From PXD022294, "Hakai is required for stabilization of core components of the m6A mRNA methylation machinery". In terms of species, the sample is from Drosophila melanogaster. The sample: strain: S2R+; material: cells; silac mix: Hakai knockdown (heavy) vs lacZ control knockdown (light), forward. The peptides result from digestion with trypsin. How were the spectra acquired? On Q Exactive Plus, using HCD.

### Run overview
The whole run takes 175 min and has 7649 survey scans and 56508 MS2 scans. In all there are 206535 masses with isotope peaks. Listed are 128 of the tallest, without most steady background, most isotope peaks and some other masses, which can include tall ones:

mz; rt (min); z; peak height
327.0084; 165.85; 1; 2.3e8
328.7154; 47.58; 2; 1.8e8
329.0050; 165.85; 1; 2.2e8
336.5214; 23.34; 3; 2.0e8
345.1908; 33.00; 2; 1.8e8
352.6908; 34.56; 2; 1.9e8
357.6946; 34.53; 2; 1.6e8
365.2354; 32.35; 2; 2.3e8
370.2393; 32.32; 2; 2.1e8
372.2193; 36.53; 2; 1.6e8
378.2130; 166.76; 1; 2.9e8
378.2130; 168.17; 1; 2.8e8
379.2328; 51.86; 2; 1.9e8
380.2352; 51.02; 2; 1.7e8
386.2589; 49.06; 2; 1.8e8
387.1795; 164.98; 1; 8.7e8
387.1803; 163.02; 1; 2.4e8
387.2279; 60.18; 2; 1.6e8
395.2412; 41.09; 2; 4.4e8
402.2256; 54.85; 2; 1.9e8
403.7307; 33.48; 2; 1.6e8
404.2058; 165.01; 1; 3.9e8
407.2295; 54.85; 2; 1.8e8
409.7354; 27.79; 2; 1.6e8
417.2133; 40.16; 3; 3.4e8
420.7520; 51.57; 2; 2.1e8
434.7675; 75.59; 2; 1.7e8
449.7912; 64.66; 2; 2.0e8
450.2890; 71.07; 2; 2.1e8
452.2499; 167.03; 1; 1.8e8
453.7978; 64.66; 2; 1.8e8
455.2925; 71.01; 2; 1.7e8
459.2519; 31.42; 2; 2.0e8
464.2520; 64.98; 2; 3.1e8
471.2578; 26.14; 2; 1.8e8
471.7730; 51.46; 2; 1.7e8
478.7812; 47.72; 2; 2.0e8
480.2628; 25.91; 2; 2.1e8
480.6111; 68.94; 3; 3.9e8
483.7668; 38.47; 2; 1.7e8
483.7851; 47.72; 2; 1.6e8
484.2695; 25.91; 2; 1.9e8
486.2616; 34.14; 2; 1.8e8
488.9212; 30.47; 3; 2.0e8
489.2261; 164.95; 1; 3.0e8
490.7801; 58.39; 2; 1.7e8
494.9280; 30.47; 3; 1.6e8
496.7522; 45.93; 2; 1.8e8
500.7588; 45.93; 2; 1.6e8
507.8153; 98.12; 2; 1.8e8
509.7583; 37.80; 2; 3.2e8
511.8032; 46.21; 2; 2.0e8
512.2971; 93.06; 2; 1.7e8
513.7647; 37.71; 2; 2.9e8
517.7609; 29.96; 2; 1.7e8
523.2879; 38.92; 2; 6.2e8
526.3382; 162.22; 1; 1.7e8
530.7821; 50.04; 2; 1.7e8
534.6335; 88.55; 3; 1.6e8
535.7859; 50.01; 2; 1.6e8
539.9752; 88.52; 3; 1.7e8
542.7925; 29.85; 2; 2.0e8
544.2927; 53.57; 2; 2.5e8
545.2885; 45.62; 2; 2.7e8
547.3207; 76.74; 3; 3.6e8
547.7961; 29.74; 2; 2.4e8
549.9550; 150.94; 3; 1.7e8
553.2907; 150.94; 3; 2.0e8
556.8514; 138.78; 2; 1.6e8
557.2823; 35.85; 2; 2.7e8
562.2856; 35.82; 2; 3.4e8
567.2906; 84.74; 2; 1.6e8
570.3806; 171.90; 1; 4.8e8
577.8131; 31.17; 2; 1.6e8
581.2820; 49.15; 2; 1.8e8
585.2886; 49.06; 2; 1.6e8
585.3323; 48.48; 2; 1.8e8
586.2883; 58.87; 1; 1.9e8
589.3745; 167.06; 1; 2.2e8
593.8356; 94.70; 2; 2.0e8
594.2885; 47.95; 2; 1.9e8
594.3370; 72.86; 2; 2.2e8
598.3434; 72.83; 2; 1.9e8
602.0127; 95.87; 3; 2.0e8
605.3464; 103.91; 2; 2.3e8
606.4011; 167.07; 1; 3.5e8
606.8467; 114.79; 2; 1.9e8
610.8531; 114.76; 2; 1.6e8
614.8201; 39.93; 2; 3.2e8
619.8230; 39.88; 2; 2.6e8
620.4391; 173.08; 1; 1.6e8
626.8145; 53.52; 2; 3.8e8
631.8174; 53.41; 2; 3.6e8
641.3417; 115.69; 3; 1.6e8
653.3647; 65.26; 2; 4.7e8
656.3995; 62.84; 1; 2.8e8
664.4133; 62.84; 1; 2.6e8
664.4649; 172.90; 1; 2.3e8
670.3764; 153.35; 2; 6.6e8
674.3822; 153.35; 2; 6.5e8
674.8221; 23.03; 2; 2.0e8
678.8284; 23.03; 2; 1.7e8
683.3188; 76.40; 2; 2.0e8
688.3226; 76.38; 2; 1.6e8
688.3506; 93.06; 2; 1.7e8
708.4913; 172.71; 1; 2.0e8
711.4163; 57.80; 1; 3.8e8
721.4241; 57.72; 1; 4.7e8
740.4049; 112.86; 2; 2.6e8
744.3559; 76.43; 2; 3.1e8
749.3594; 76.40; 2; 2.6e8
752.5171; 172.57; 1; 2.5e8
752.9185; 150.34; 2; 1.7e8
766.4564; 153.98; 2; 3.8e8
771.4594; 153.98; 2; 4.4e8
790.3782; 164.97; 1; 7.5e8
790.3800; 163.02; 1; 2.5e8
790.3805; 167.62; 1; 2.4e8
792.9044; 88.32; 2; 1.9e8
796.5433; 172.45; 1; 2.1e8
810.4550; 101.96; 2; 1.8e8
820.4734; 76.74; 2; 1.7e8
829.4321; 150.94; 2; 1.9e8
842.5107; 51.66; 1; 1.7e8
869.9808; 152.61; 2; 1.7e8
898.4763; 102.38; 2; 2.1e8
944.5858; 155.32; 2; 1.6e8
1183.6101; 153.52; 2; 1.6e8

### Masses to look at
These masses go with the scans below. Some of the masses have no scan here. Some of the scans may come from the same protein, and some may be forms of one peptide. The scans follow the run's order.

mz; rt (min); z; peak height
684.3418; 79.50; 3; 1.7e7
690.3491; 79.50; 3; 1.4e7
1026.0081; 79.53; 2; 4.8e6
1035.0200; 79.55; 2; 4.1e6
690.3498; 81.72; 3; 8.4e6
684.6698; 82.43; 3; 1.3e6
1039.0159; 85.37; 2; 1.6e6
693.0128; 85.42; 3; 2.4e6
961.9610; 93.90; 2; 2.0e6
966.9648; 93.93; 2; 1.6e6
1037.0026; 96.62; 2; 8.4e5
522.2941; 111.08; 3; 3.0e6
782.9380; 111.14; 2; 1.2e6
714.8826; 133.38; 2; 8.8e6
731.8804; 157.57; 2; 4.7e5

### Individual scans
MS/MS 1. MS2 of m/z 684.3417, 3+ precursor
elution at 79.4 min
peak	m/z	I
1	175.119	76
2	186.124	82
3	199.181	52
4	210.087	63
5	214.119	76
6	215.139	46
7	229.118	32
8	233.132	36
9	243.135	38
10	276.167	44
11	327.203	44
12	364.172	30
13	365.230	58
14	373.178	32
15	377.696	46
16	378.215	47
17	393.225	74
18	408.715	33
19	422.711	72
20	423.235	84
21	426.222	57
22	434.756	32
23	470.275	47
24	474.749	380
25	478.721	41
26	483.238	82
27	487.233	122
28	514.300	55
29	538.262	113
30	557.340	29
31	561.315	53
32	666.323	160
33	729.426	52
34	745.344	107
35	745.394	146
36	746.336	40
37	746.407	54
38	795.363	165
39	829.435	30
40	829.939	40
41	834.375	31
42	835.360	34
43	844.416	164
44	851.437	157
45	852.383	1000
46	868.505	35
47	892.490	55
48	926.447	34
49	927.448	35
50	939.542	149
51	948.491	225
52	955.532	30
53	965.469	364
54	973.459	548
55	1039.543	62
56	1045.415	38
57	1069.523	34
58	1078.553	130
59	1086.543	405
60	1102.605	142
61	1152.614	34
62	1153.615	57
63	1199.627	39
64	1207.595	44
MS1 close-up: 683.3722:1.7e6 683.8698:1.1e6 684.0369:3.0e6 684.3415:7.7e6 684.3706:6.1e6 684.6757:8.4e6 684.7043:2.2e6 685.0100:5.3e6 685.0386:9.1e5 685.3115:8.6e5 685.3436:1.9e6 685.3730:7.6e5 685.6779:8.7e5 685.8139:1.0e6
Matched peaks: 175.119 [y1 +R] | 276.167 [y2 +T] | 423.235 [y3 +F] | 538.262 [y4 +D] | 666.323 [y5 +Q] | 795.363 [y6 +E] | 852.383 [y7 +G] | 965.469 [y8 +I] | 483.238 [y8(2+)] | 1078.553 [y9 +I] | 1207.595 [y10 +E] | 186.124 [b2 +KG] | 745.344 [b7] | 373.178 [b7(2+)] | 844.416 [b8 +V] | 422.711 [b8(2+)] | 973.459 [b9 +E] | 487.233 [b9(2+)] | 1086.543 [b10 +I] | 1199.627 [b11 +I] | 834.375 [y7-18] | 835.360 [y7-17] | 364.172 [b7-18(2+)] | 478.721 [b9-17(2+)] | 1069.523 [b10-17] | 214.119 [int NV] | 215.139 [int EI-28] | 229.118 [int VE] | 243.135 [int EI]
Peptide call: KGESQTNVEIIGEQDFTR (prob. 99%)
Likely co-fragmented peptide: ALAHPAPPLAYPPHDDVIR/3 at m/z 684.03, with 393.225 [b4] | 561.315 [b6] | 851.437 [y7] | 868.505 [b9] | 939.542 [b10] | 948.491 [y8] | 1102.605 [b11]

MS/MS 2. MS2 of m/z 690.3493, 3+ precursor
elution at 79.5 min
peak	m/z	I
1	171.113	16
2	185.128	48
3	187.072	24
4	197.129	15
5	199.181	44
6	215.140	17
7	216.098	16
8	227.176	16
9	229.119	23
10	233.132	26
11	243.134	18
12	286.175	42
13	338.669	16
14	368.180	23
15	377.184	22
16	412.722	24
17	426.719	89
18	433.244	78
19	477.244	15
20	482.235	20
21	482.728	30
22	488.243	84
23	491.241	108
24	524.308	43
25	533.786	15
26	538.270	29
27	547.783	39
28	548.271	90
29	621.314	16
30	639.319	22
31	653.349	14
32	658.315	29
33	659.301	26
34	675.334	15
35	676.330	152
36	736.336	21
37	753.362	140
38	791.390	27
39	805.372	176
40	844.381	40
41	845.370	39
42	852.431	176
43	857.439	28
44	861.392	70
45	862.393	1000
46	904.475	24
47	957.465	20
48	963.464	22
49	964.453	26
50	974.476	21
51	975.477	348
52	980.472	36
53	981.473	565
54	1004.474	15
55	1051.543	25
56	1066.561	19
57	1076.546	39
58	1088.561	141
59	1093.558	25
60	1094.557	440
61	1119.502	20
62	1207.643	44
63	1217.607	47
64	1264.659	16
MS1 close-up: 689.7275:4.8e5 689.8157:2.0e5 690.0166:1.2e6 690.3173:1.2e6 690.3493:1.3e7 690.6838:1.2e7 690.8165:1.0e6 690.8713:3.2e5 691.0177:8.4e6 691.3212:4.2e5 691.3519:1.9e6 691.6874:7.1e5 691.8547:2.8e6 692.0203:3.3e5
Matched peaks: 185.128 [y1 +R[+10.0083]] | 286.175 [y2 +T] | 433.244 [y3 +F] | 548.271 [y4 +D] | 676.330 [y5 +Q] | 338.669 [y5(2+)] | 805.372 [y6 +E] | 862.393 [y7 +G] | 975.477 [y8 +I] | 488.243 [y8(2+)] | 1088.561 [y9 +I] | 1217.607 [y10 +E] | 538.270 [b5] | 639.319 [b6 +T] | 753.362 [b7 +N] | 377.184 [b7(2+)] | 852.431 [b8 +V] | 426.719 [b8(2+)] | 981.473 [b9 +E] | 491.241 [b9(2+)] | 1094.557 [b10 +I] | 547.783 [b10(2+)] | 1207.643 [b11 +I] | 1264.659 [b12 +G] | 658.315 [y5-18] | 659.301 [y5-17] | 844.381 [y7-18] | 845.370 [y7-17] | 957.465 [y8-18] | 621.314 [b6-18] | 736.336 [b7-17] | 368.180 [b7-18(2+)] | 963.464 [b9-18] | 964.453 [b9-17] | 482.235 [b9-18(2+)] | 482.728 [b9-17(2+)] | 1076.546 [b10-18] | 1066.561 [a10] | 171.113 [int IG] | 187.072 [int GE] | 199.181 [int II-28] | 215.140 [int EI-28] | 216.098 [int SQ] | 227.176 [int II] | 229.119 [int VE] | 243.134 [int EI]
Peptide call: K[+8.0142]GESQTNVEIIGEQDFTR[+10.0083] (prob. 99%)

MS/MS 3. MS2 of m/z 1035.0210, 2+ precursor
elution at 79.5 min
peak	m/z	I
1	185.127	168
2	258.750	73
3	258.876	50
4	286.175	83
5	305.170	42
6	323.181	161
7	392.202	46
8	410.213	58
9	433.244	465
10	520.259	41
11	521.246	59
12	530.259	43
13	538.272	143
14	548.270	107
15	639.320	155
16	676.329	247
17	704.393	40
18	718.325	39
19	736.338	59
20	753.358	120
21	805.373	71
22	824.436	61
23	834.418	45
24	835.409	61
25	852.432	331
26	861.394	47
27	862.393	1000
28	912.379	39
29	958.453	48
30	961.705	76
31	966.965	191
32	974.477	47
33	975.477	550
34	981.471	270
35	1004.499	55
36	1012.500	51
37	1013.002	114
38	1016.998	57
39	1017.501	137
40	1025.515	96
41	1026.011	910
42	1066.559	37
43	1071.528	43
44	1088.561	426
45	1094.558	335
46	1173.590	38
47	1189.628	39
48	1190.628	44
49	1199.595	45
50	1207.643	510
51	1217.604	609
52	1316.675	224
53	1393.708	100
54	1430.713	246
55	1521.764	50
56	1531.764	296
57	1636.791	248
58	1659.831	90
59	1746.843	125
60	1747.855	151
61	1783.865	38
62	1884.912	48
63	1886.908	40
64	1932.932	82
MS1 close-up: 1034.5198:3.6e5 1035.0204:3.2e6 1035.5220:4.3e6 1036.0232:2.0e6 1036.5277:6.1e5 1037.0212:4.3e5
Same neutral mass as scan 2, in a different charge state and at about the same time. Shared peaks include scan 2's y3, y4, y5, y6, y7, y8, y9 and y10.
Matched peaks: 185.127 [y1 +R[+10.0083]] | 286.175 [y2 +T] | 433.244 [y3 +F] | 548.270 [y4 +D] | 676.329 [y5 +Q] | 805.373 [y6 +E] | 862.393 [y7 +G] | 975.477 [y8 +I] | 1088.561 [y9 +I] | 1217.604 [y10 +E] | 1316.675 [y11 +V] | 1430.713 [y12 +N] | 1531.764 [y13 +T] | 1659.831 [y14 +Q] | 1746.843 [y15 +S] | 1932.932 [y17 +GE] | 966.965 [y17(2+)] | 323.181 [b3 +K[+8.0142]GE] | 410.213 [b4 +S] | 538.272 [b5 +Q] | 639.320 [b6 +T] | 753.358 [b7 +N] | 852.432 [b8 +V] | 981.471 [b9 +E] | 1094.558 [b10 +I] | 1207.643 [b11 +I] | 1393.708 [b13 +GE] | 1521.764 [b14 +Q] | 1636.791 [b15 +D] | 1783.865 [b16 +F] | 1884.912 [b17 +T] | 530.259 [y4-18] | 958.453 [y8-17] | 1071.528 [y9-17] | 1199.595 [y10-18] | 305.170 [b3-18] | 392.202 [b4-18] | 520.259 [b5-18] | 521.246 [b5-17] | 736.338 [b7-17] | 834.418 [b8-18] | 835.409 [b8-17] | 1189.628 [b11-18] | 824.436 [a8] | 1066.559 [a10] | 1026.011 [p-18(2+)] | 1190.628 [b11-18 M+1] | 1747.855 [y15 M+1]
Peptide call: K[+8.0142]GESQTNVEIIGEQDFTR[+10.0083] (prob. 99%)

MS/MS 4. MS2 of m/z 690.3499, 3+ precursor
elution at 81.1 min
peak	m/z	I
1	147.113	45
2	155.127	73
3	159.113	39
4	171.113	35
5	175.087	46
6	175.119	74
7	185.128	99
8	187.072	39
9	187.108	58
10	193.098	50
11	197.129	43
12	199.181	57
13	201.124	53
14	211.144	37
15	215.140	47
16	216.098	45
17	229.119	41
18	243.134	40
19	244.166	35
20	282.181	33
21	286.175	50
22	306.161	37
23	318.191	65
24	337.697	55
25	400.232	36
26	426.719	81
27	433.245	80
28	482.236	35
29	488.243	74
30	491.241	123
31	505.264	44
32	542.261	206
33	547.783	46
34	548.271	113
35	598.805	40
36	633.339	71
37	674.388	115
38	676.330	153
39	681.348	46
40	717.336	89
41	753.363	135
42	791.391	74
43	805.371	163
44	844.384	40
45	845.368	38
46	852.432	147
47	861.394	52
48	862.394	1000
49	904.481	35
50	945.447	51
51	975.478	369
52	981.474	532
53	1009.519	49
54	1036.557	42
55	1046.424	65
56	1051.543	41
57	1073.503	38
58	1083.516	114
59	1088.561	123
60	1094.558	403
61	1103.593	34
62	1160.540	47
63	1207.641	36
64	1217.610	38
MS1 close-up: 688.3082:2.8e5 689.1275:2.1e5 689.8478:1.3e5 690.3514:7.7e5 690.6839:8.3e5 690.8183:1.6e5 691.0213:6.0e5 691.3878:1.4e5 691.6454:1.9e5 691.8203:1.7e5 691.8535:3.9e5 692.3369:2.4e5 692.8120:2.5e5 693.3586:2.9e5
The same neutral mass as scan 3, at another charge, but 2 min later. The peaks in common include that scan's y3, y4, y5, y6, y7, y8, y9 and y10.
Matched peaks: 185.128 [y1 +R[+10.0083]] | 286.175 [y2 +T] | 433.245 [y3 +F] | 548.271 [y4 +D] | 676.330 [y5 +Q] | 805.371 [y6 +E] | 862.394 [y7 +G] | 975.478 [y8 +I] | 488.243 [y8(2+)] | 1088.561 [y9 +I] | 1217.610 [y10 +E] | 753.363 [b7] | 852.432 [b8 +V] | 426.719 [b8(2+)] | 981.474 [b9 +E] | 491.241 [b9(2+)] | 1094.558 [b10 +I] | 547.783 [b10(2+)] | 1207.641 [b11 +I] | 844.384 [y7-18] | 845.368 [y7-17] | 482.236 [b9-18(2+)] | 171.113 [int IG] | 187.072 [int GE] | 201.124 [int VE-28] | 215.140 [int EI-28] | 216.098 [int SQ] | 229.119 [int VE] | 243.134 [int EI]
Peptide call: K[+8.0142]GESQTNVEIIGEQDFTR[+10.0083] (prob. 99%)

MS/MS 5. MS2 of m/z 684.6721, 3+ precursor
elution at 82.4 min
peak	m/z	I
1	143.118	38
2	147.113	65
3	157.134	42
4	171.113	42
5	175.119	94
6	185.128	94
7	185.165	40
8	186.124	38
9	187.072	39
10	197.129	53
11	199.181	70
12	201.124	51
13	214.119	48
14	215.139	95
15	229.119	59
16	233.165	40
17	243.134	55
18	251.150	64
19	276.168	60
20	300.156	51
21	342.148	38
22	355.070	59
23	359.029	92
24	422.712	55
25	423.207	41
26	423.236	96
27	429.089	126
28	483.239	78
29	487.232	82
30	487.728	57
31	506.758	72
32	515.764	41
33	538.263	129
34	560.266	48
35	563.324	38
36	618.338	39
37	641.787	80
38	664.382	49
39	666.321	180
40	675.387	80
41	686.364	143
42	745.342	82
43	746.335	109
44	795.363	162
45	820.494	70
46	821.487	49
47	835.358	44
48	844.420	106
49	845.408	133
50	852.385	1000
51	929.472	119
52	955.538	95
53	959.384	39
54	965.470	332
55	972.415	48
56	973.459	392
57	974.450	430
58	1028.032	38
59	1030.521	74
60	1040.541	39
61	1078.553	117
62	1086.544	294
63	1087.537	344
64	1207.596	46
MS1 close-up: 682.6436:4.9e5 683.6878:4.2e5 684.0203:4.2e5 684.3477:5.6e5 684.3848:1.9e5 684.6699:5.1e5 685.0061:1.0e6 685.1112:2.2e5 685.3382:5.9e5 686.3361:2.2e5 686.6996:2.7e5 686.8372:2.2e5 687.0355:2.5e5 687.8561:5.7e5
Matched peaks: 175.119 [y1 +R] | 276.168 [y2 +T] | 423.236 [y3 +F] | 538.263 [y4 +D] | 666.321 [y5 +Q] | 795.363 [y6 +E] | 852.385 [y7 +G] | 965.470 [y8 +I] | 483.239 [y8(2+)] | 1078.553 [y9 +I] | 1207.596 [y10 +E] | 186.124 [b2 +KG] | 745.342 [b7] | 844.420 [b8 +V] | 422.712 [b8(2+)] | 973.459 [b9 +E] | 487.232 [b9(2+)] | 1086.544 [b10 +I] | 835.358 [y7-17] | 143.118 [int IG-28] | 171.113 [int IG] | 187.072 [int GE] | 201.124 [int VE-28] | 214.119 [int NV] | 215.139 [int EI-28] | 229.119 [int VE] | 243.134 [int EI] | 300.156 [int IGE]
Peptide call: KGESQTNVEIIGEQDFTR at M+1 (prob. 45%); alternatively KGESQ[+0.9840]TNVEIIGEQDFTR (prob. 25%); alternatively KGESQTN[+0.9840]VEIIGEQDFTR (prob. 15%)

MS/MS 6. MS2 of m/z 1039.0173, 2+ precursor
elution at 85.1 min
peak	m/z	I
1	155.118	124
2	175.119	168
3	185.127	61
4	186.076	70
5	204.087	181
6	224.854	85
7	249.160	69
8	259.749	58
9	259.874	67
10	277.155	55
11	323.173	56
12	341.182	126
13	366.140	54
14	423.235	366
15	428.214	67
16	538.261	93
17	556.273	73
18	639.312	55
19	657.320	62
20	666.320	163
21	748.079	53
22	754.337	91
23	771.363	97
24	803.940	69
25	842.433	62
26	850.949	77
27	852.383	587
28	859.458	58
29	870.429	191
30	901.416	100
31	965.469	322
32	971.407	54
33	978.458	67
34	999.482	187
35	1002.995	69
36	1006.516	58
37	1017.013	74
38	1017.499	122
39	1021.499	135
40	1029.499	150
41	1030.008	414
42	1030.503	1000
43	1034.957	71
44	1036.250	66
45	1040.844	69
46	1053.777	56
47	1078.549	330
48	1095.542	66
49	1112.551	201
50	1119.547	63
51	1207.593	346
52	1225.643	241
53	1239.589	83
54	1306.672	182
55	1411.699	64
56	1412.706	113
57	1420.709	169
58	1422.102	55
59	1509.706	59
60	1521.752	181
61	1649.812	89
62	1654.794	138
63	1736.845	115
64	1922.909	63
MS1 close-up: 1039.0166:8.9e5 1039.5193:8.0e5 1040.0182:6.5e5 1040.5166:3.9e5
Compared with scan 1, this peptide measures about 26.02 Da heavier. The peaks in common include that scan's y1, y3, y4, y5, y7, y8, y9 and y10. Moved by the same mass: that scan's b7 to 771.363, b8 to 870.429, b9 to 999.482, b10 to 1112.551, b11 to 1225.643.
Matched peaks: 175.119 [y1 +R] | 423.235 [y3 +FT] | 538.261 [y4 +D] | 666.320 [y5 +Q] | 852.383 [y7 +GE] | 965.469 [y8 +I] | 1078.549 [y9 +I] | 1207.593 [y10 +E] | 1306.672 [y11 +V] | 1420.709 [y12 +N] | 1521.752 [y13 +T] | 1649.812 [y14 +Q] | 1736.845 [y15 +S] | 1922.909 [y17 +GE] | 155.118 [b1 +[+26.0157]-K] | 341.182 [b3 +GE] | 428.214 [b4 +S] | 556.273 [b5 +Q] | 657.320 [b6 +T] | 771.363 [b7 +N] | 870.429 [b8 +V] | 999.482 [b9 +E] | 1112.551 [b10 +I] | 1225.643 [b11 +I] | 1411.699 [b13 +GE] | 1654.794 [b15 +QD] | 323.173 [b3-18] | 639.312 [b6-18] | 754.337 [b7-17] | 1095.542 [b10-17] | 842.433 [a8] | 1030.008 [p-18(2+)] | 1030.503 [p-17(2+)]
Peptide call: [+26.0157]-KGESQTNVEIIGEQDFTR (prob. 90%)

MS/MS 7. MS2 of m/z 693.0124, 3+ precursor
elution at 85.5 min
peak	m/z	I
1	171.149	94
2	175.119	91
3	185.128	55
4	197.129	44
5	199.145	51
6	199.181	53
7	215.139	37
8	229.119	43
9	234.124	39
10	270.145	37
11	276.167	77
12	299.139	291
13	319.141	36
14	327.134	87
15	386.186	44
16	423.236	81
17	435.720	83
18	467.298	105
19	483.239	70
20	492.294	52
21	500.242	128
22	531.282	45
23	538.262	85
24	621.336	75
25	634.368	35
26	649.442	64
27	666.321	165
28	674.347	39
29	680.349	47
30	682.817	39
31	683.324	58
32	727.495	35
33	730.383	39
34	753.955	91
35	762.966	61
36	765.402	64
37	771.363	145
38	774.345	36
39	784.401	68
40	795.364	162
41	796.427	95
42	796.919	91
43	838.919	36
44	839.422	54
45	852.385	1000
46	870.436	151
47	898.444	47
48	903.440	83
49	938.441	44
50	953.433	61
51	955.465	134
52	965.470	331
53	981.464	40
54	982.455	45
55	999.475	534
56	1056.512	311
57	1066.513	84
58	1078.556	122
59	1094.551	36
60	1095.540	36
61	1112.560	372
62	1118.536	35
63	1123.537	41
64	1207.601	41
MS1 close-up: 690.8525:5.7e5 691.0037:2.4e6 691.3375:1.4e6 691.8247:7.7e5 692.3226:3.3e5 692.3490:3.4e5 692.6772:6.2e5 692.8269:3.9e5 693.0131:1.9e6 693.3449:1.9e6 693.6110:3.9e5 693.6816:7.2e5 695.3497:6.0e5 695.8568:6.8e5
Same neutral mass as scan 6, in a different charge state and at about the same time. The peaks in common include that scan's y1, y3, y4, y5, y7, y8, y9 and y10.
Matched peaks: 175.119 [y1 +R] | 276.167 [y2 +T] | 423.236 [y3 +F] | 538.262 [y4 +D] | 666.321 [y5 +Q] | 795.364 [y6 +E] | 852.385 [y7 +G] | 965.470 [y8 +I] | 483.239 [y8(2+)] | 1078.556 [y9 +I] | 1207.601 [y10 +E] | 771.363 [b7] | 386.186 [b7(2+)] | 870.436 [b8 +V] | 435.720 [b8(2+)] | 999.475 [b9 +E] | 500.242 [b9(2+)] | 1112.560 [b10 +I] | 981.464 [b9-18] | 982.455 [b9-17] | 1094.551 [b10-18] | 1095.540 [b10-17] | 229.119 [int VE]
Peptide call: [+26.0157]-KGESQTNVEIIGEQDFTR (prob. 60%)

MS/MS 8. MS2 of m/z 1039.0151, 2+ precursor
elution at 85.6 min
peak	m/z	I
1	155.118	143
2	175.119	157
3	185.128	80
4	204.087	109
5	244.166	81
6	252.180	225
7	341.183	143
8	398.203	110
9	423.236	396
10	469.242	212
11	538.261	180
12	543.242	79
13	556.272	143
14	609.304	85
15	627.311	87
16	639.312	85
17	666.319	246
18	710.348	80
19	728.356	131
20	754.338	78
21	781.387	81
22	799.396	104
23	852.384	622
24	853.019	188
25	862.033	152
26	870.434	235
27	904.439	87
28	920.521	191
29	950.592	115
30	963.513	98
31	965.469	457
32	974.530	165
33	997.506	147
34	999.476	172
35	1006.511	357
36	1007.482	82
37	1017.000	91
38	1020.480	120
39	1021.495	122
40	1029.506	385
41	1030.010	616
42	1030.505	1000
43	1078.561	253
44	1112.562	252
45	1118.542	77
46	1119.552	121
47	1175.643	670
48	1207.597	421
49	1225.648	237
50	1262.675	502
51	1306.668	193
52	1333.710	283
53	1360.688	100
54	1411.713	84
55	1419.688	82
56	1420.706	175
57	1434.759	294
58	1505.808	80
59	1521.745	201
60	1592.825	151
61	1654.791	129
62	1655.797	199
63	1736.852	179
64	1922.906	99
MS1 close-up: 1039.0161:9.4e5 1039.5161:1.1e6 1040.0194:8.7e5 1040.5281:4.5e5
The same precursor as scan 6 and at about the same time. Shared peaks include that scan's y8, y9, y10, y11, y12, y13, y15 and y17.
Matched peaks: 175.119 [y1 +R] | 423.236 [y3 +FT] | 538.261 [y4 +D] | 666.319 [y5 +Q] | 852.384 [y7 +GE] | 965.469 [y8 +I] | 1078.561 [y9 +I] | 1207.597 [y10 +E] | 1306.668 [y11 +V] | 1420.706 [y12 +N] | 1521.745 [y13 +T] | 1736.852 [y15 +SQ] | 1922.906 [y17 +GE] | 155.118 [b1 +[+26.0157]-K] | 341.183 [b3 +GE] | 556.272 [b5 +SQ] | 870.434 [b8 +TNV] | 999.476 [b9 +E] | 1112.562 [b10 +I] | 1225.648 [b11 +I] | 1411.713 [b13 +GE] | 1654.791 [b15 +QD] | 639.312 [b6-18] | 754.338 [b7-17] | 1030.010 [p-18(2+)] | 1030.505 [p-17(2+)] | 1655.797 [b15 M+1]
Peptide call: [+26.0157]-KGESQTNVEIIGEQDFTR (prob. 90%)

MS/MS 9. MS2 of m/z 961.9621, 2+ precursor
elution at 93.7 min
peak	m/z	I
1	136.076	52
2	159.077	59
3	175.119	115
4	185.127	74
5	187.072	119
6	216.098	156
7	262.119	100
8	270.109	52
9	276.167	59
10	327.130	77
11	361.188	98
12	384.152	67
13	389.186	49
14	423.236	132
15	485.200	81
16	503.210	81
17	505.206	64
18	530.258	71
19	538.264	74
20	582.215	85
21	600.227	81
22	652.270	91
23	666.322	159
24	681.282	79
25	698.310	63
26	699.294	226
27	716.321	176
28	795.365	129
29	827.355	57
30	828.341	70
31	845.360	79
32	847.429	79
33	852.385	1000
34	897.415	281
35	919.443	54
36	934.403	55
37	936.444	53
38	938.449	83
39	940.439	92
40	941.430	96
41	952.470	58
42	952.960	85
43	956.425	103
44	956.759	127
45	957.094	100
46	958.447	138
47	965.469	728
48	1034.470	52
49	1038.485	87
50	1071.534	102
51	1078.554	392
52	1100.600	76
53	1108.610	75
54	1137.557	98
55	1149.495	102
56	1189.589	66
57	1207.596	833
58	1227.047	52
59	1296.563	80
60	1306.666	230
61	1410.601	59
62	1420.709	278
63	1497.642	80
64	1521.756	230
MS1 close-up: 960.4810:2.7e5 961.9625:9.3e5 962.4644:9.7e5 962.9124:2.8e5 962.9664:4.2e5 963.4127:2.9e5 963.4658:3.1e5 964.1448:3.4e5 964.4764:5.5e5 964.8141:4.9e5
Against scan 1, the neutral mass is about 128.09 Da lighter. Recurring here: that scan's y3, y4, y5, y6, y7, y8, y9 and y10. Moved by the same mass: that scan's b8 to 716.321 (b7 here), b9 to 845.360 (b8 here), b10 to 958.447 (b9 here), b11 to 1071.534 (b10 here).
Matched peaks: 175.119 [y1 +R] | 276.167 [y2 +T] | 423.236 [y3 +F] | 538.264 [y4 +D] | 666.322 [y5 +Q] | 795.365 [y6 +E] | 852.385 [y7 +G] | 965.469 [y8 +I] | 1078.554 [y9 +I] | 1207.596 [y10 +E] | 1306.666 [y11 +V] | 1420.709 [y12 +N] | 1521.756 [y13 +T] | 187.072 [b2 +GE] | 503.210 [b5 +SQT] | 716.321 [b7 +NV] | 845.360 [b8 +E] | 958.447 [b9 +I] | 1071.534 [b10 +I] | 1189.589 [y10-18] | 384.152 [b4-18] | 485.200 [b5-18] | 600.227 [b6-17] | 698.310 [b7-18] | 699.294 [b7-17] | 827.355 [b8-18] | 828.341 [b8-17] | 940.439 [b9-18] | 941.430 [b9-17] | 159.077 [a2] | 952.960 [p-18(2+)] | 216.098 [int SQ]
Peptide call: GESQTNVEIIGEQDFTR (prob. 99%)

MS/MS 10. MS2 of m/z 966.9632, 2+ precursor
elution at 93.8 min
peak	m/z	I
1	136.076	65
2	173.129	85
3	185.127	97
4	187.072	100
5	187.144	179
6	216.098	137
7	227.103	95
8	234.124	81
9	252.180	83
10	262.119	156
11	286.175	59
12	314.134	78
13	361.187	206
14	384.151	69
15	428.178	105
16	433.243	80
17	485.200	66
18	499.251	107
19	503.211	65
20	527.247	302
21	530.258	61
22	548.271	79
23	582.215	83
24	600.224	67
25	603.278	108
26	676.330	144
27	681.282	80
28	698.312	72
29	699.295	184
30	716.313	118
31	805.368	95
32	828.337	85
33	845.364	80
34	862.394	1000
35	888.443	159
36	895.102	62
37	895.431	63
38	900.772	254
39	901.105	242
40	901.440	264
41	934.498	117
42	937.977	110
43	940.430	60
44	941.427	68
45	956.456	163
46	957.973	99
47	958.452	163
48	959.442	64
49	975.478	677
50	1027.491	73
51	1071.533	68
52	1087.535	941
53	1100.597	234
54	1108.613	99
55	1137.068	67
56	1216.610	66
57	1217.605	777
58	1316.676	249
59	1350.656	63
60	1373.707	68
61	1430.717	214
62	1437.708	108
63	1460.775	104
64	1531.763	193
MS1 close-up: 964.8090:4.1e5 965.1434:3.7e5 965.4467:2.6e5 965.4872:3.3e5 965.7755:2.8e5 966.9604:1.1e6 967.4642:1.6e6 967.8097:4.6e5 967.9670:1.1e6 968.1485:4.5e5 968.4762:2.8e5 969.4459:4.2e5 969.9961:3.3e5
Relative to scan 9, the neutral mass is about 10.00 Da heavier. Recurring here: that scan's b2, b5, b8, b9 and b10. Shifted by that mass: scan 9's y1 to 185.127, y2 to 286.175, y3 to 433.243, y4 to 548.271, y5 to 676.330.
Matched peaks: 185.127 [y1 +R[+10.0083]] | 286.175 [y2 +T] | 433.243 [y3 +F] | 548.271 [y4 +D] | 676.330 [y5 +Q] | 805.368 [y6 +E] | 862.394 [y7 +G] | 975.478 [y8 +I] | 1217.605 [y10 +EI] | 1316.676 [y11 +V] | 1430.717 [y12 +N] | 1531.763 [y13 +T] | 187.072 [b2 +GE] | 503.211 [b5 +SQT] | 845.364 [b8 +NVE] | 958.452 [b9 +I] | 1071.533 [b10 +I] | 530.258 [y4-18] | 384.151 [b4-18] | 485.200 [b5-18] | 600.224 [b6-17] | 698.312 [b7-18] | 699.295 [b7-17] | 828.337 [b8-17] | 940.430 [b9-18] | 941.427 [b9-17] | 216.098 [int SQ]
Peptide call: GESQTNVEIIGEQDFTR[+10.0083] (prob. 99%)

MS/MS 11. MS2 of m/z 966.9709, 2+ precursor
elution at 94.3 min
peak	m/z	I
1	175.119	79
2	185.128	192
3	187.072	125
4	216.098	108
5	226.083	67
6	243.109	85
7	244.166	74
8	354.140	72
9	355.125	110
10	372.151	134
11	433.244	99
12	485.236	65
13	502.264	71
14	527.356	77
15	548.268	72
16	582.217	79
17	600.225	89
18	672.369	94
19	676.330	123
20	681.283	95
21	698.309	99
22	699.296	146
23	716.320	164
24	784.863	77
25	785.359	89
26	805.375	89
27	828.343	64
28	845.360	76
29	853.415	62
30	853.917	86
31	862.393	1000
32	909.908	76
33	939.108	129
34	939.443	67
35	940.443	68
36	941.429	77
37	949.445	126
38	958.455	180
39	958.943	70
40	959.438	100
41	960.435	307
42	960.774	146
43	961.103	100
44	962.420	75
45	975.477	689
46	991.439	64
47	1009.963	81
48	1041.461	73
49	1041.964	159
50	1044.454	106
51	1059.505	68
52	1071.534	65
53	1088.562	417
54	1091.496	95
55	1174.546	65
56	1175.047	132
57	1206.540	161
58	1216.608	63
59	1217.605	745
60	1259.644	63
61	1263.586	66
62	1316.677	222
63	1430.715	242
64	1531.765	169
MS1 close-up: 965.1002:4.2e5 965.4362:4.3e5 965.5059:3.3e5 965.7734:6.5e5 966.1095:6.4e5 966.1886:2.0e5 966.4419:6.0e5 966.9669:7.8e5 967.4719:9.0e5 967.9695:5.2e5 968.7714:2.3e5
The same precursor as scan 10. Recurring here: scan 10's y5, y6, y7, y8, y10, y11, y12 and y13.
Matched peaks: 185.128 [y1 +R[+10.0083]] | 433.244 [y3 +FT] | 548.268 [y4 +D] | 676.330 [y5 +Q] | 805.375 [y6 +E] | 862.393 [y7 +G] | 975.477 [y8 +I] | 1088.562 [y9 +I] | 1217.605 [y10 +E] | 1316.677 [y11 +V] | 1430.715 [y12 +N] | 1531.765 [y13 +T] | 187.072 [b2 +GE] | 716.320 [b7] | 845.360 [b8 +E] | 958.455 [b9 +I] | 1071.534 [b10 +I] | 600.225 [b6-17] | 698.309 [b7-18] | 699.296 [b7-17] | 828.343 [b8-17] | 940.443 [b9-18] | 941.429 [b9-17] | 216.098 [int SQ]
Peptide call: GESQTNVEIIGEQDFTR[+10.0083] (prob. 90%)

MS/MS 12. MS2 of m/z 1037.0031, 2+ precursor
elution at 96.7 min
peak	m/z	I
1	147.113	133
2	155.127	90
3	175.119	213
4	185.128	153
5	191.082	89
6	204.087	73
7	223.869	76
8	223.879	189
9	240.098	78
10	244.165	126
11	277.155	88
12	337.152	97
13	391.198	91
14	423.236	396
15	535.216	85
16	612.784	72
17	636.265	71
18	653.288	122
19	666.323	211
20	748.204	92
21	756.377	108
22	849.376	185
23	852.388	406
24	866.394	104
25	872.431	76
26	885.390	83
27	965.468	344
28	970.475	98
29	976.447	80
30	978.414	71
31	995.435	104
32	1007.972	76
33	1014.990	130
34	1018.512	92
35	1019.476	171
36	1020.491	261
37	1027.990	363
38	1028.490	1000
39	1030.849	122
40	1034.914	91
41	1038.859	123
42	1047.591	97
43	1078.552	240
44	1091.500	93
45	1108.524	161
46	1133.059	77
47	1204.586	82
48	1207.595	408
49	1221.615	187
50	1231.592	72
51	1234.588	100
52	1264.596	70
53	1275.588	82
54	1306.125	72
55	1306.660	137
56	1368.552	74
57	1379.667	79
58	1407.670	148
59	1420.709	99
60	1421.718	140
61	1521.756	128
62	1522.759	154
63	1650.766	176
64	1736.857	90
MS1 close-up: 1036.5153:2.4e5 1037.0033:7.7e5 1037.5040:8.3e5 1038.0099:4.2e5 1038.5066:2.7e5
Compared with scan 1, this peptide measures about 21.99 Da heavier. Recurring here: that scan's y1, y3, y5, y7, y8, y9 and y10. Shifted by that mass: that scan's b8 to 866.394, b9 to 995.435, b10 to 1108.524, b11 to 1221.615.
Matched peaks: 175.119 [y1 +R] | 423.236 [y3 +FT] | 666.323 [y5 +QD] | 852.388 [y7 +GE] | 965.468 [y8 +I] | 1078.552 [y9 +I] | 1207.595 [y10 +E] | 1306.660 [y11 +V] | 1420.709 [y12 +N] | 1521.756 [y13 +T] | 1736.857 [y15 +SQ] | 337.152 [b3 +KGE[+21.9819]] | 653.288 [b6 +SQT] | 866.394 [b8 +NV] | 995.435 [b9 +E] | 1108.524 [b10 +I] | 1221.615 [b11 +I] | 1407.670 [b13 +GE] | 1650.766 [b15 +QD] | 535.216 [b5-17] | 636.265 [b6-17] | 849.376 [b8-17] | 978.414 [b9-17] | 1091.500 [b10-17] | 1204.586 [b11-17] | 1027.990 [p-18(2+)] | 1028.490 [p-17(2+)] | 1421.718 [y12 M+1] | 1522.759 [y13 M+1]
Peptide call: KGESQTNVEIIGEQDFTR with a sodium ion in place of a proton (+21.982 Da); the site is not settled (prob. 90%)

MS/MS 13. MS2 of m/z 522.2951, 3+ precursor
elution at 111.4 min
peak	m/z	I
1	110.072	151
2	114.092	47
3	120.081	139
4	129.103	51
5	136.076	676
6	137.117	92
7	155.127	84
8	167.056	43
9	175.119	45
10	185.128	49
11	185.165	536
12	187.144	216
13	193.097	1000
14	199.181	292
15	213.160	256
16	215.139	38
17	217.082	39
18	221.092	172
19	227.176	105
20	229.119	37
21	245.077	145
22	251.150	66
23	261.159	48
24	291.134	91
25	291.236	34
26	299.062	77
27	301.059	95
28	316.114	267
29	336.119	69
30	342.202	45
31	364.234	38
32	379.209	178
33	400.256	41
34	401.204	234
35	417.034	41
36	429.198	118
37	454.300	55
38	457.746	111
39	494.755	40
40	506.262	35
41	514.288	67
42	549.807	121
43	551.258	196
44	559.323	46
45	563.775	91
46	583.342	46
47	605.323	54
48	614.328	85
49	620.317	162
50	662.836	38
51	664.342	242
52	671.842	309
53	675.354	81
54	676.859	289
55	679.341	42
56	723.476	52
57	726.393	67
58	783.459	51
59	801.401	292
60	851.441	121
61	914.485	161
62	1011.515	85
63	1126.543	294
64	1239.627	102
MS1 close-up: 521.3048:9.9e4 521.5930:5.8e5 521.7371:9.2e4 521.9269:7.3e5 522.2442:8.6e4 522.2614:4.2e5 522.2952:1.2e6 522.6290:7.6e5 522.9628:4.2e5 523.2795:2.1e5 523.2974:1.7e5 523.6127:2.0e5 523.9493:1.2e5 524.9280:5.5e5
Matched peaks: 155.127 [y1 +K[+8.0142]] | 291.236 [y2 +K[+8.0142]] | 454.300 [y3 +Y] | 583.342 [y4 +E] | 783.459 [y6 +SL] | 1011.515 [y7 +C[+125.0477]] | 506.262 [y7(2+)] | 1126.543 [y8 +D] | 563.775 [y8(2+)] | 1239.627 [y9 +L] | 620.317 [y9(2+)] | 676.859 [y10(2+) +L] | 726.393 [y11(2+) +V] | 213.160 [b2 +IV] | 137.117 [y1-18] | 851.441 [b7-18] | 185.165 [a2] | 342.202 [int LLD] | 136.076 [Imm-Y]
Peptide call: IVLLDC[+125.0477]SLEYK[+8.0142]K[+8.0142] (prob. 99%)

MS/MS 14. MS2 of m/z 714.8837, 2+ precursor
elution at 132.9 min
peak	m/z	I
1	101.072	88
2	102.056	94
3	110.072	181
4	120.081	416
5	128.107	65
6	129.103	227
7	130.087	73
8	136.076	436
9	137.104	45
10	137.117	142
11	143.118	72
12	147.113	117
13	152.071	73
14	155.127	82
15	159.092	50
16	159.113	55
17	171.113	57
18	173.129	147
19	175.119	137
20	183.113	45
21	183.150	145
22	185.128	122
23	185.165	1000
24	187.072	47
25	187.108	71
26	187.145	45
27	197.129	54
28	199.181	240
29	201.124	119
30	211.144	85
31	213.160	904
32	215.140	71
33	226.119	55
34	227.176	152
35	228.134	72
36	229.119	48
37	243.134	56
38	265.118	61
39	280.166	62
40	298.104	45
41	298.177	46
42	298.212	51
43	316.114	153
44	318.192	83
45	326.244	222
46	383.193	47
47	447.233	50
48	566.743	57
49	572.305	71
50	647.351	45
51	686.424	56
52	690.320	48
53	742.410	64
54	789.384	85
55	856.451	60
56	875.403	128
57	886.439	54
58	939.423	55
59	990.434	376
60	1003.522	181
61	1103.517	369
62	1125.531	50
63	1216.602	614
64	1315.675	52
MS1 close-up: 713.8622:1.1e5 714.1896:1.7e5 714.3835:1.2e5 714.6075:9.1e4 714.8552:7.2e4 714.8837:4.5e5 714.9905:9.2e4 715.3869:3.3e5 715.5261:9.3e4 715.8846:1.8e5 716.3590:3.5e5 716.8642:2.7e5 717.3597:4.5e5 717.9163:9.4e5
Compared with scan 13, this peptide measures about 136.11 Da lighter. Recurring here: that scan's b2 and y1. Shifted by that mass: scan 13's y3 to 318.192 (y2 here), y4 to 447.233 (y3 here), y6 to 647.351 (y5 here), y7 to 875.403 (y6 here), y8 to 990.434 (y7 here).
Matched peaks: 155.127 [y1 +K[+8.0142]] | 318.192 [y2 +Y] | 447.233 [y3 +E] | 647.351 [y5 +SL] | 875.403 [y6 +C[+125.0477]] | 990.434 [y7 +D] | 1103.517 [y8 +L] | 1216.602 [y9 +L] | 1315.675 [y10 +V] | 213.160 [b2 +IV] | 326.244 [b3 +L] | 137.117 [y1-18] | 185.165 [a2] | 173.129 [int SL-28] | 183.113 [int SL-18] | 199.181 [int LL-28] | 201.124 [int SL] | 215.140 [int LE-28] | 227.176 [int LL] | 229.119 [int LD] | 243.134 [int LE] | 102.056 [Imm-E] | 136.076 [Imm-Y]
Peptide call: IVLLDC[+125.0477]SLEYK[+8.0142] (prob. 99%)

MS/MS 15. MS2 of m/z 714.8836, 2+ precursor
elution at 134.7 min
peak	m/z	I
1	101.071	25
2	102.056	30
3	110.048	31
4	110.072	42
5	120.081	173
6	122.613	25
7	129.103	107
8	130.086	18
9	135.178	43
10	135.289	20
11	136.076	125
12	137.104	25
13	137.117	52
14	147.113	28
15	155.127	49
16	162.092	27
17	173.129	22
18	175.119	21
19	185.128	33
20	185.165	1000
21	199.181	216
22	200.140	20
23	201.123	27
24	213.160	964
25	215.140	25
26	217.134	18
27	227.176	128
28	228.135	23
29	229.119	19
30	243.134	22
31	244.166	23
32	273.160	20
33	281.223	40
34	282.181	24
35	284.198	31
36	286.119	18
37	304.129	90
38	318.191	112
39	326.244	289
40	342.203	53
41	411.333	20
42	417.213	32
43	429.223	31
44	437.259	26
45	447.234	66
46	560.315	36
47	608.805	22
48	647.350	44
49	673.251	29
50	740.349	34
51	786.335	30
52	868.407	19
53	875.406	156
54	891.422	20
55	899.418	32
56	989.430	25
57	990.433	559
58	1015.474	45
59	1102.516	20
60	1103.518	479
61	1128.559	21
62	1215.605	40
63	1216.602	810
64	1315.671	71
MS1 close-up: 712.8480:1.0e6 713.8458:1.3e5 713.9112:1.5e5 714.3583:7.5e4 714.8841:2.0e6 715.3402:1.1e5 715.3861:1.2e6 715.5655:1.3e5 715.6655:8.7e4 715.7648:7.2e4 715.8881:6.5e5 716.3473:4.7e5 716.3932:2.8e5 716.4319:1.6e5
The same precursor as scan 14, but 2 min later. Shared peaks include that scan's y2, y3, y5, y6, y7, y8, y9 and y10.
Matched peaks: 155.127 [y1 +K[+8.0142]] | 318.191 [y2 +Y] | 447.234 [y3 +E] | 560.315 [y4 +L] | 647.350 [y5 +S] | 875.406 [y6 +C[+125.0477]] | 990.433 [y7 +D] | 1103.518 [y8 +L] | 1216.602 [y9 +L] | 608.805 [y9(2+)] | 1315.671 [y10 +V] | 213.160 [b2 +IV] | 326.244 [b3 +L] | 137.117 [y1-18] | 429.223 [y3-18] | 185.165 [a2] | 173.129 [int SL-28] | 199.181 [int LL-28] | 201.123 [int SL] | 215.140 [int LE-28] | 227.176 [int LL] | 229.119 [int LD] | 243.134 [int LE] | 342.203 [int LLD] | 102.056 [Imm-E] | 136.076 [Imm-Y]
Peptide call: IVLLDC[+125.0477]SLEYK[+8.0142] (prob. 99%)

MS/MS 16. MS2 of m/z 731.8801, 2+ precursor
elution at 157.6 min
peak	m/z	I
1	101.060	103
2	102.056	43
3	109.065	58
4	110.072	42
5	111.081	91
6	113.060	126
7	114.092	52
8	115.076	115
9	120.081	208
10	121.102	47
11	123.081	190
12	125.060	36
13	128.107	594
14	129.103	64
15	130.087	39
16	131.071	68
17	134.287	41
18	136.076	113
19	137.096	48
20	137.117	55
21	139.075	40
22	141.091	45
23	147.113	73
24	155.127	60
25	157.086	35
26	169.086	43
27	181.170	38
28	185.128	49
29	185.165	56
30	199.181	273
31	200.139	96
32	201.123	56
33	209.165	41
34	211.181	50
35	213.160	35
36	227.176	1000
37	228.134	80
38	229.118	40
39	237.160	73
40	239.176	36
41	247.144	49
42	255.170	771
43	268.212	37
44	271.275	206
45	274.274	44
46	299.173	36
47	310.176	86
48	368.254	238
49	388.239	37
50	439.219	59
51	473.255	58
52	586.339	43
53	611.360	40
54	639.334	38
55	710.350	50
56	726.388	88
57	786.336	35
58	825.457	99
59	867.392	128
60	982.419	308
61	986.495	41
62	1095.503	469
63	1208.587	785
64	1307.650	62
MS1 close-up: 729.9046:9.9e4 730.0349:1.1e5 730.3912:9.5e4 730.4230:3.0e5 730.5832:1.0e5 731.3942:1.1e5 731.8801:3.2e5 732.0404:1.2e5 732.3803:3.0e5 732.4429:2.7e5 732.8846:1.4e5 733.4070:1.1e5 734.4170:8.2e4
Matched peaks: 147.113 [y1 +K] | 310.176 [y2 +Y] | 439.219 [y3 +E] | 639.334 [y5 +SL] | 867.392 [y6 +C[+125.0477]] | 982.419 [y7 +D] | 1095.503 [y8 +L] | 1208.587 [y9 +L] | 1307.650 [y10 +V] | 255.170 [b2 +[+42.0106]-IV] | 368.254 [b3 +L] | 129.103 [y1-18] | 130.087 [y1-17] | 237.160 [b2-18] | 128.107 [a1] | 227.176 [a2] | 185.165 [int VL-28] | 201.123 [int SL] | 213.160 [int VL] | 229.118 [int LD] | 102.056 [Imm-E] | 136.076 [Imm-Y]
Peptide call: [+42.0106]-IVLLDC[+125.0477]SLEYK (prob. 70%)

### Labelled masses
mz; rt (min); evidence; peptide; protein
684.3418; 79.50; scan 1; KGESQTNVEIIGEQDFTR; CCT3
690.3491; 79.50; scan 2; K[+8.0142]GESQTNVEIIGEQDFTR[+10.0083]; CCT3
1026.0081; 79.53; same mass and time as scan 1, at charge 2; KGESQTNVEIIGEQDFTR; CCT3
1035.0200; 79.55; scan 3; K[+8.0142]GESQTNVEIIGEQDFTR[+10.0083]; CCT3
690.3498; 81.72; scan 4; K[+8.0142]GESQTNVEIIGEQDFTR[+10.0083]; CCT3
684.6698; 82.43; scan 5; KGESQTNVEIIGEQDFTR at M+1 (modification uncertain); CCT3
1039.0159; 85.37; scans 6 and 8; [+26.0157]-KGESQTNVEIIGEQDFTR; CCT3
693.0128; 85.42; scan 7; [+26.0157]-KGESQTNVEIIGEQDFTR (uncertain); CCT3, if the peptide is right
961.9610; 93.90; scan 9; GESQTNVEIIGEQDFTR; CCT3
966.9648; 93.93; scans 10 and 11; GESQTNVEIIGEQDFTR[+10.0083]; CCT3
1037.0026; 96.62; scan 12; KGESQTNVEIIGEQDFTR plus a sodium ion in place of a proton (+21.982 Da), site not determined; CCT3
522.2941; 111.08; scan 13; IVLLDC[+125.0477]SLEYK[+8.0142]K[+8.0142]; CCT3
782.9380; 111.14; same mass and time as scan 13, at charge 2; IVLLDC[+125.0477]SLEYK[+8.0142]K[+8.0142]; CCT3
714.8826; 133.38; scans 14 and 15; IVLLDC[+125.0477]SLEYK[+8.0142]; CCT3
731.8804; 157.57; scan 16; [+42.0106]-IVLLDC[+125.0477]SLEYK (uncertain); CCT3, if the peptide is right

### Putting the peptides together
- Scans 1, 2, 3, 4, 5, 6, 8, 9, 10, 11, 12, 13, 14 and 15: 4 peptides of T-complex protein 1 subunit gamma (CCT3, P48605). These scans cover residues 240-268 of its 544 residues. Scans 7 and 16 may belong here too.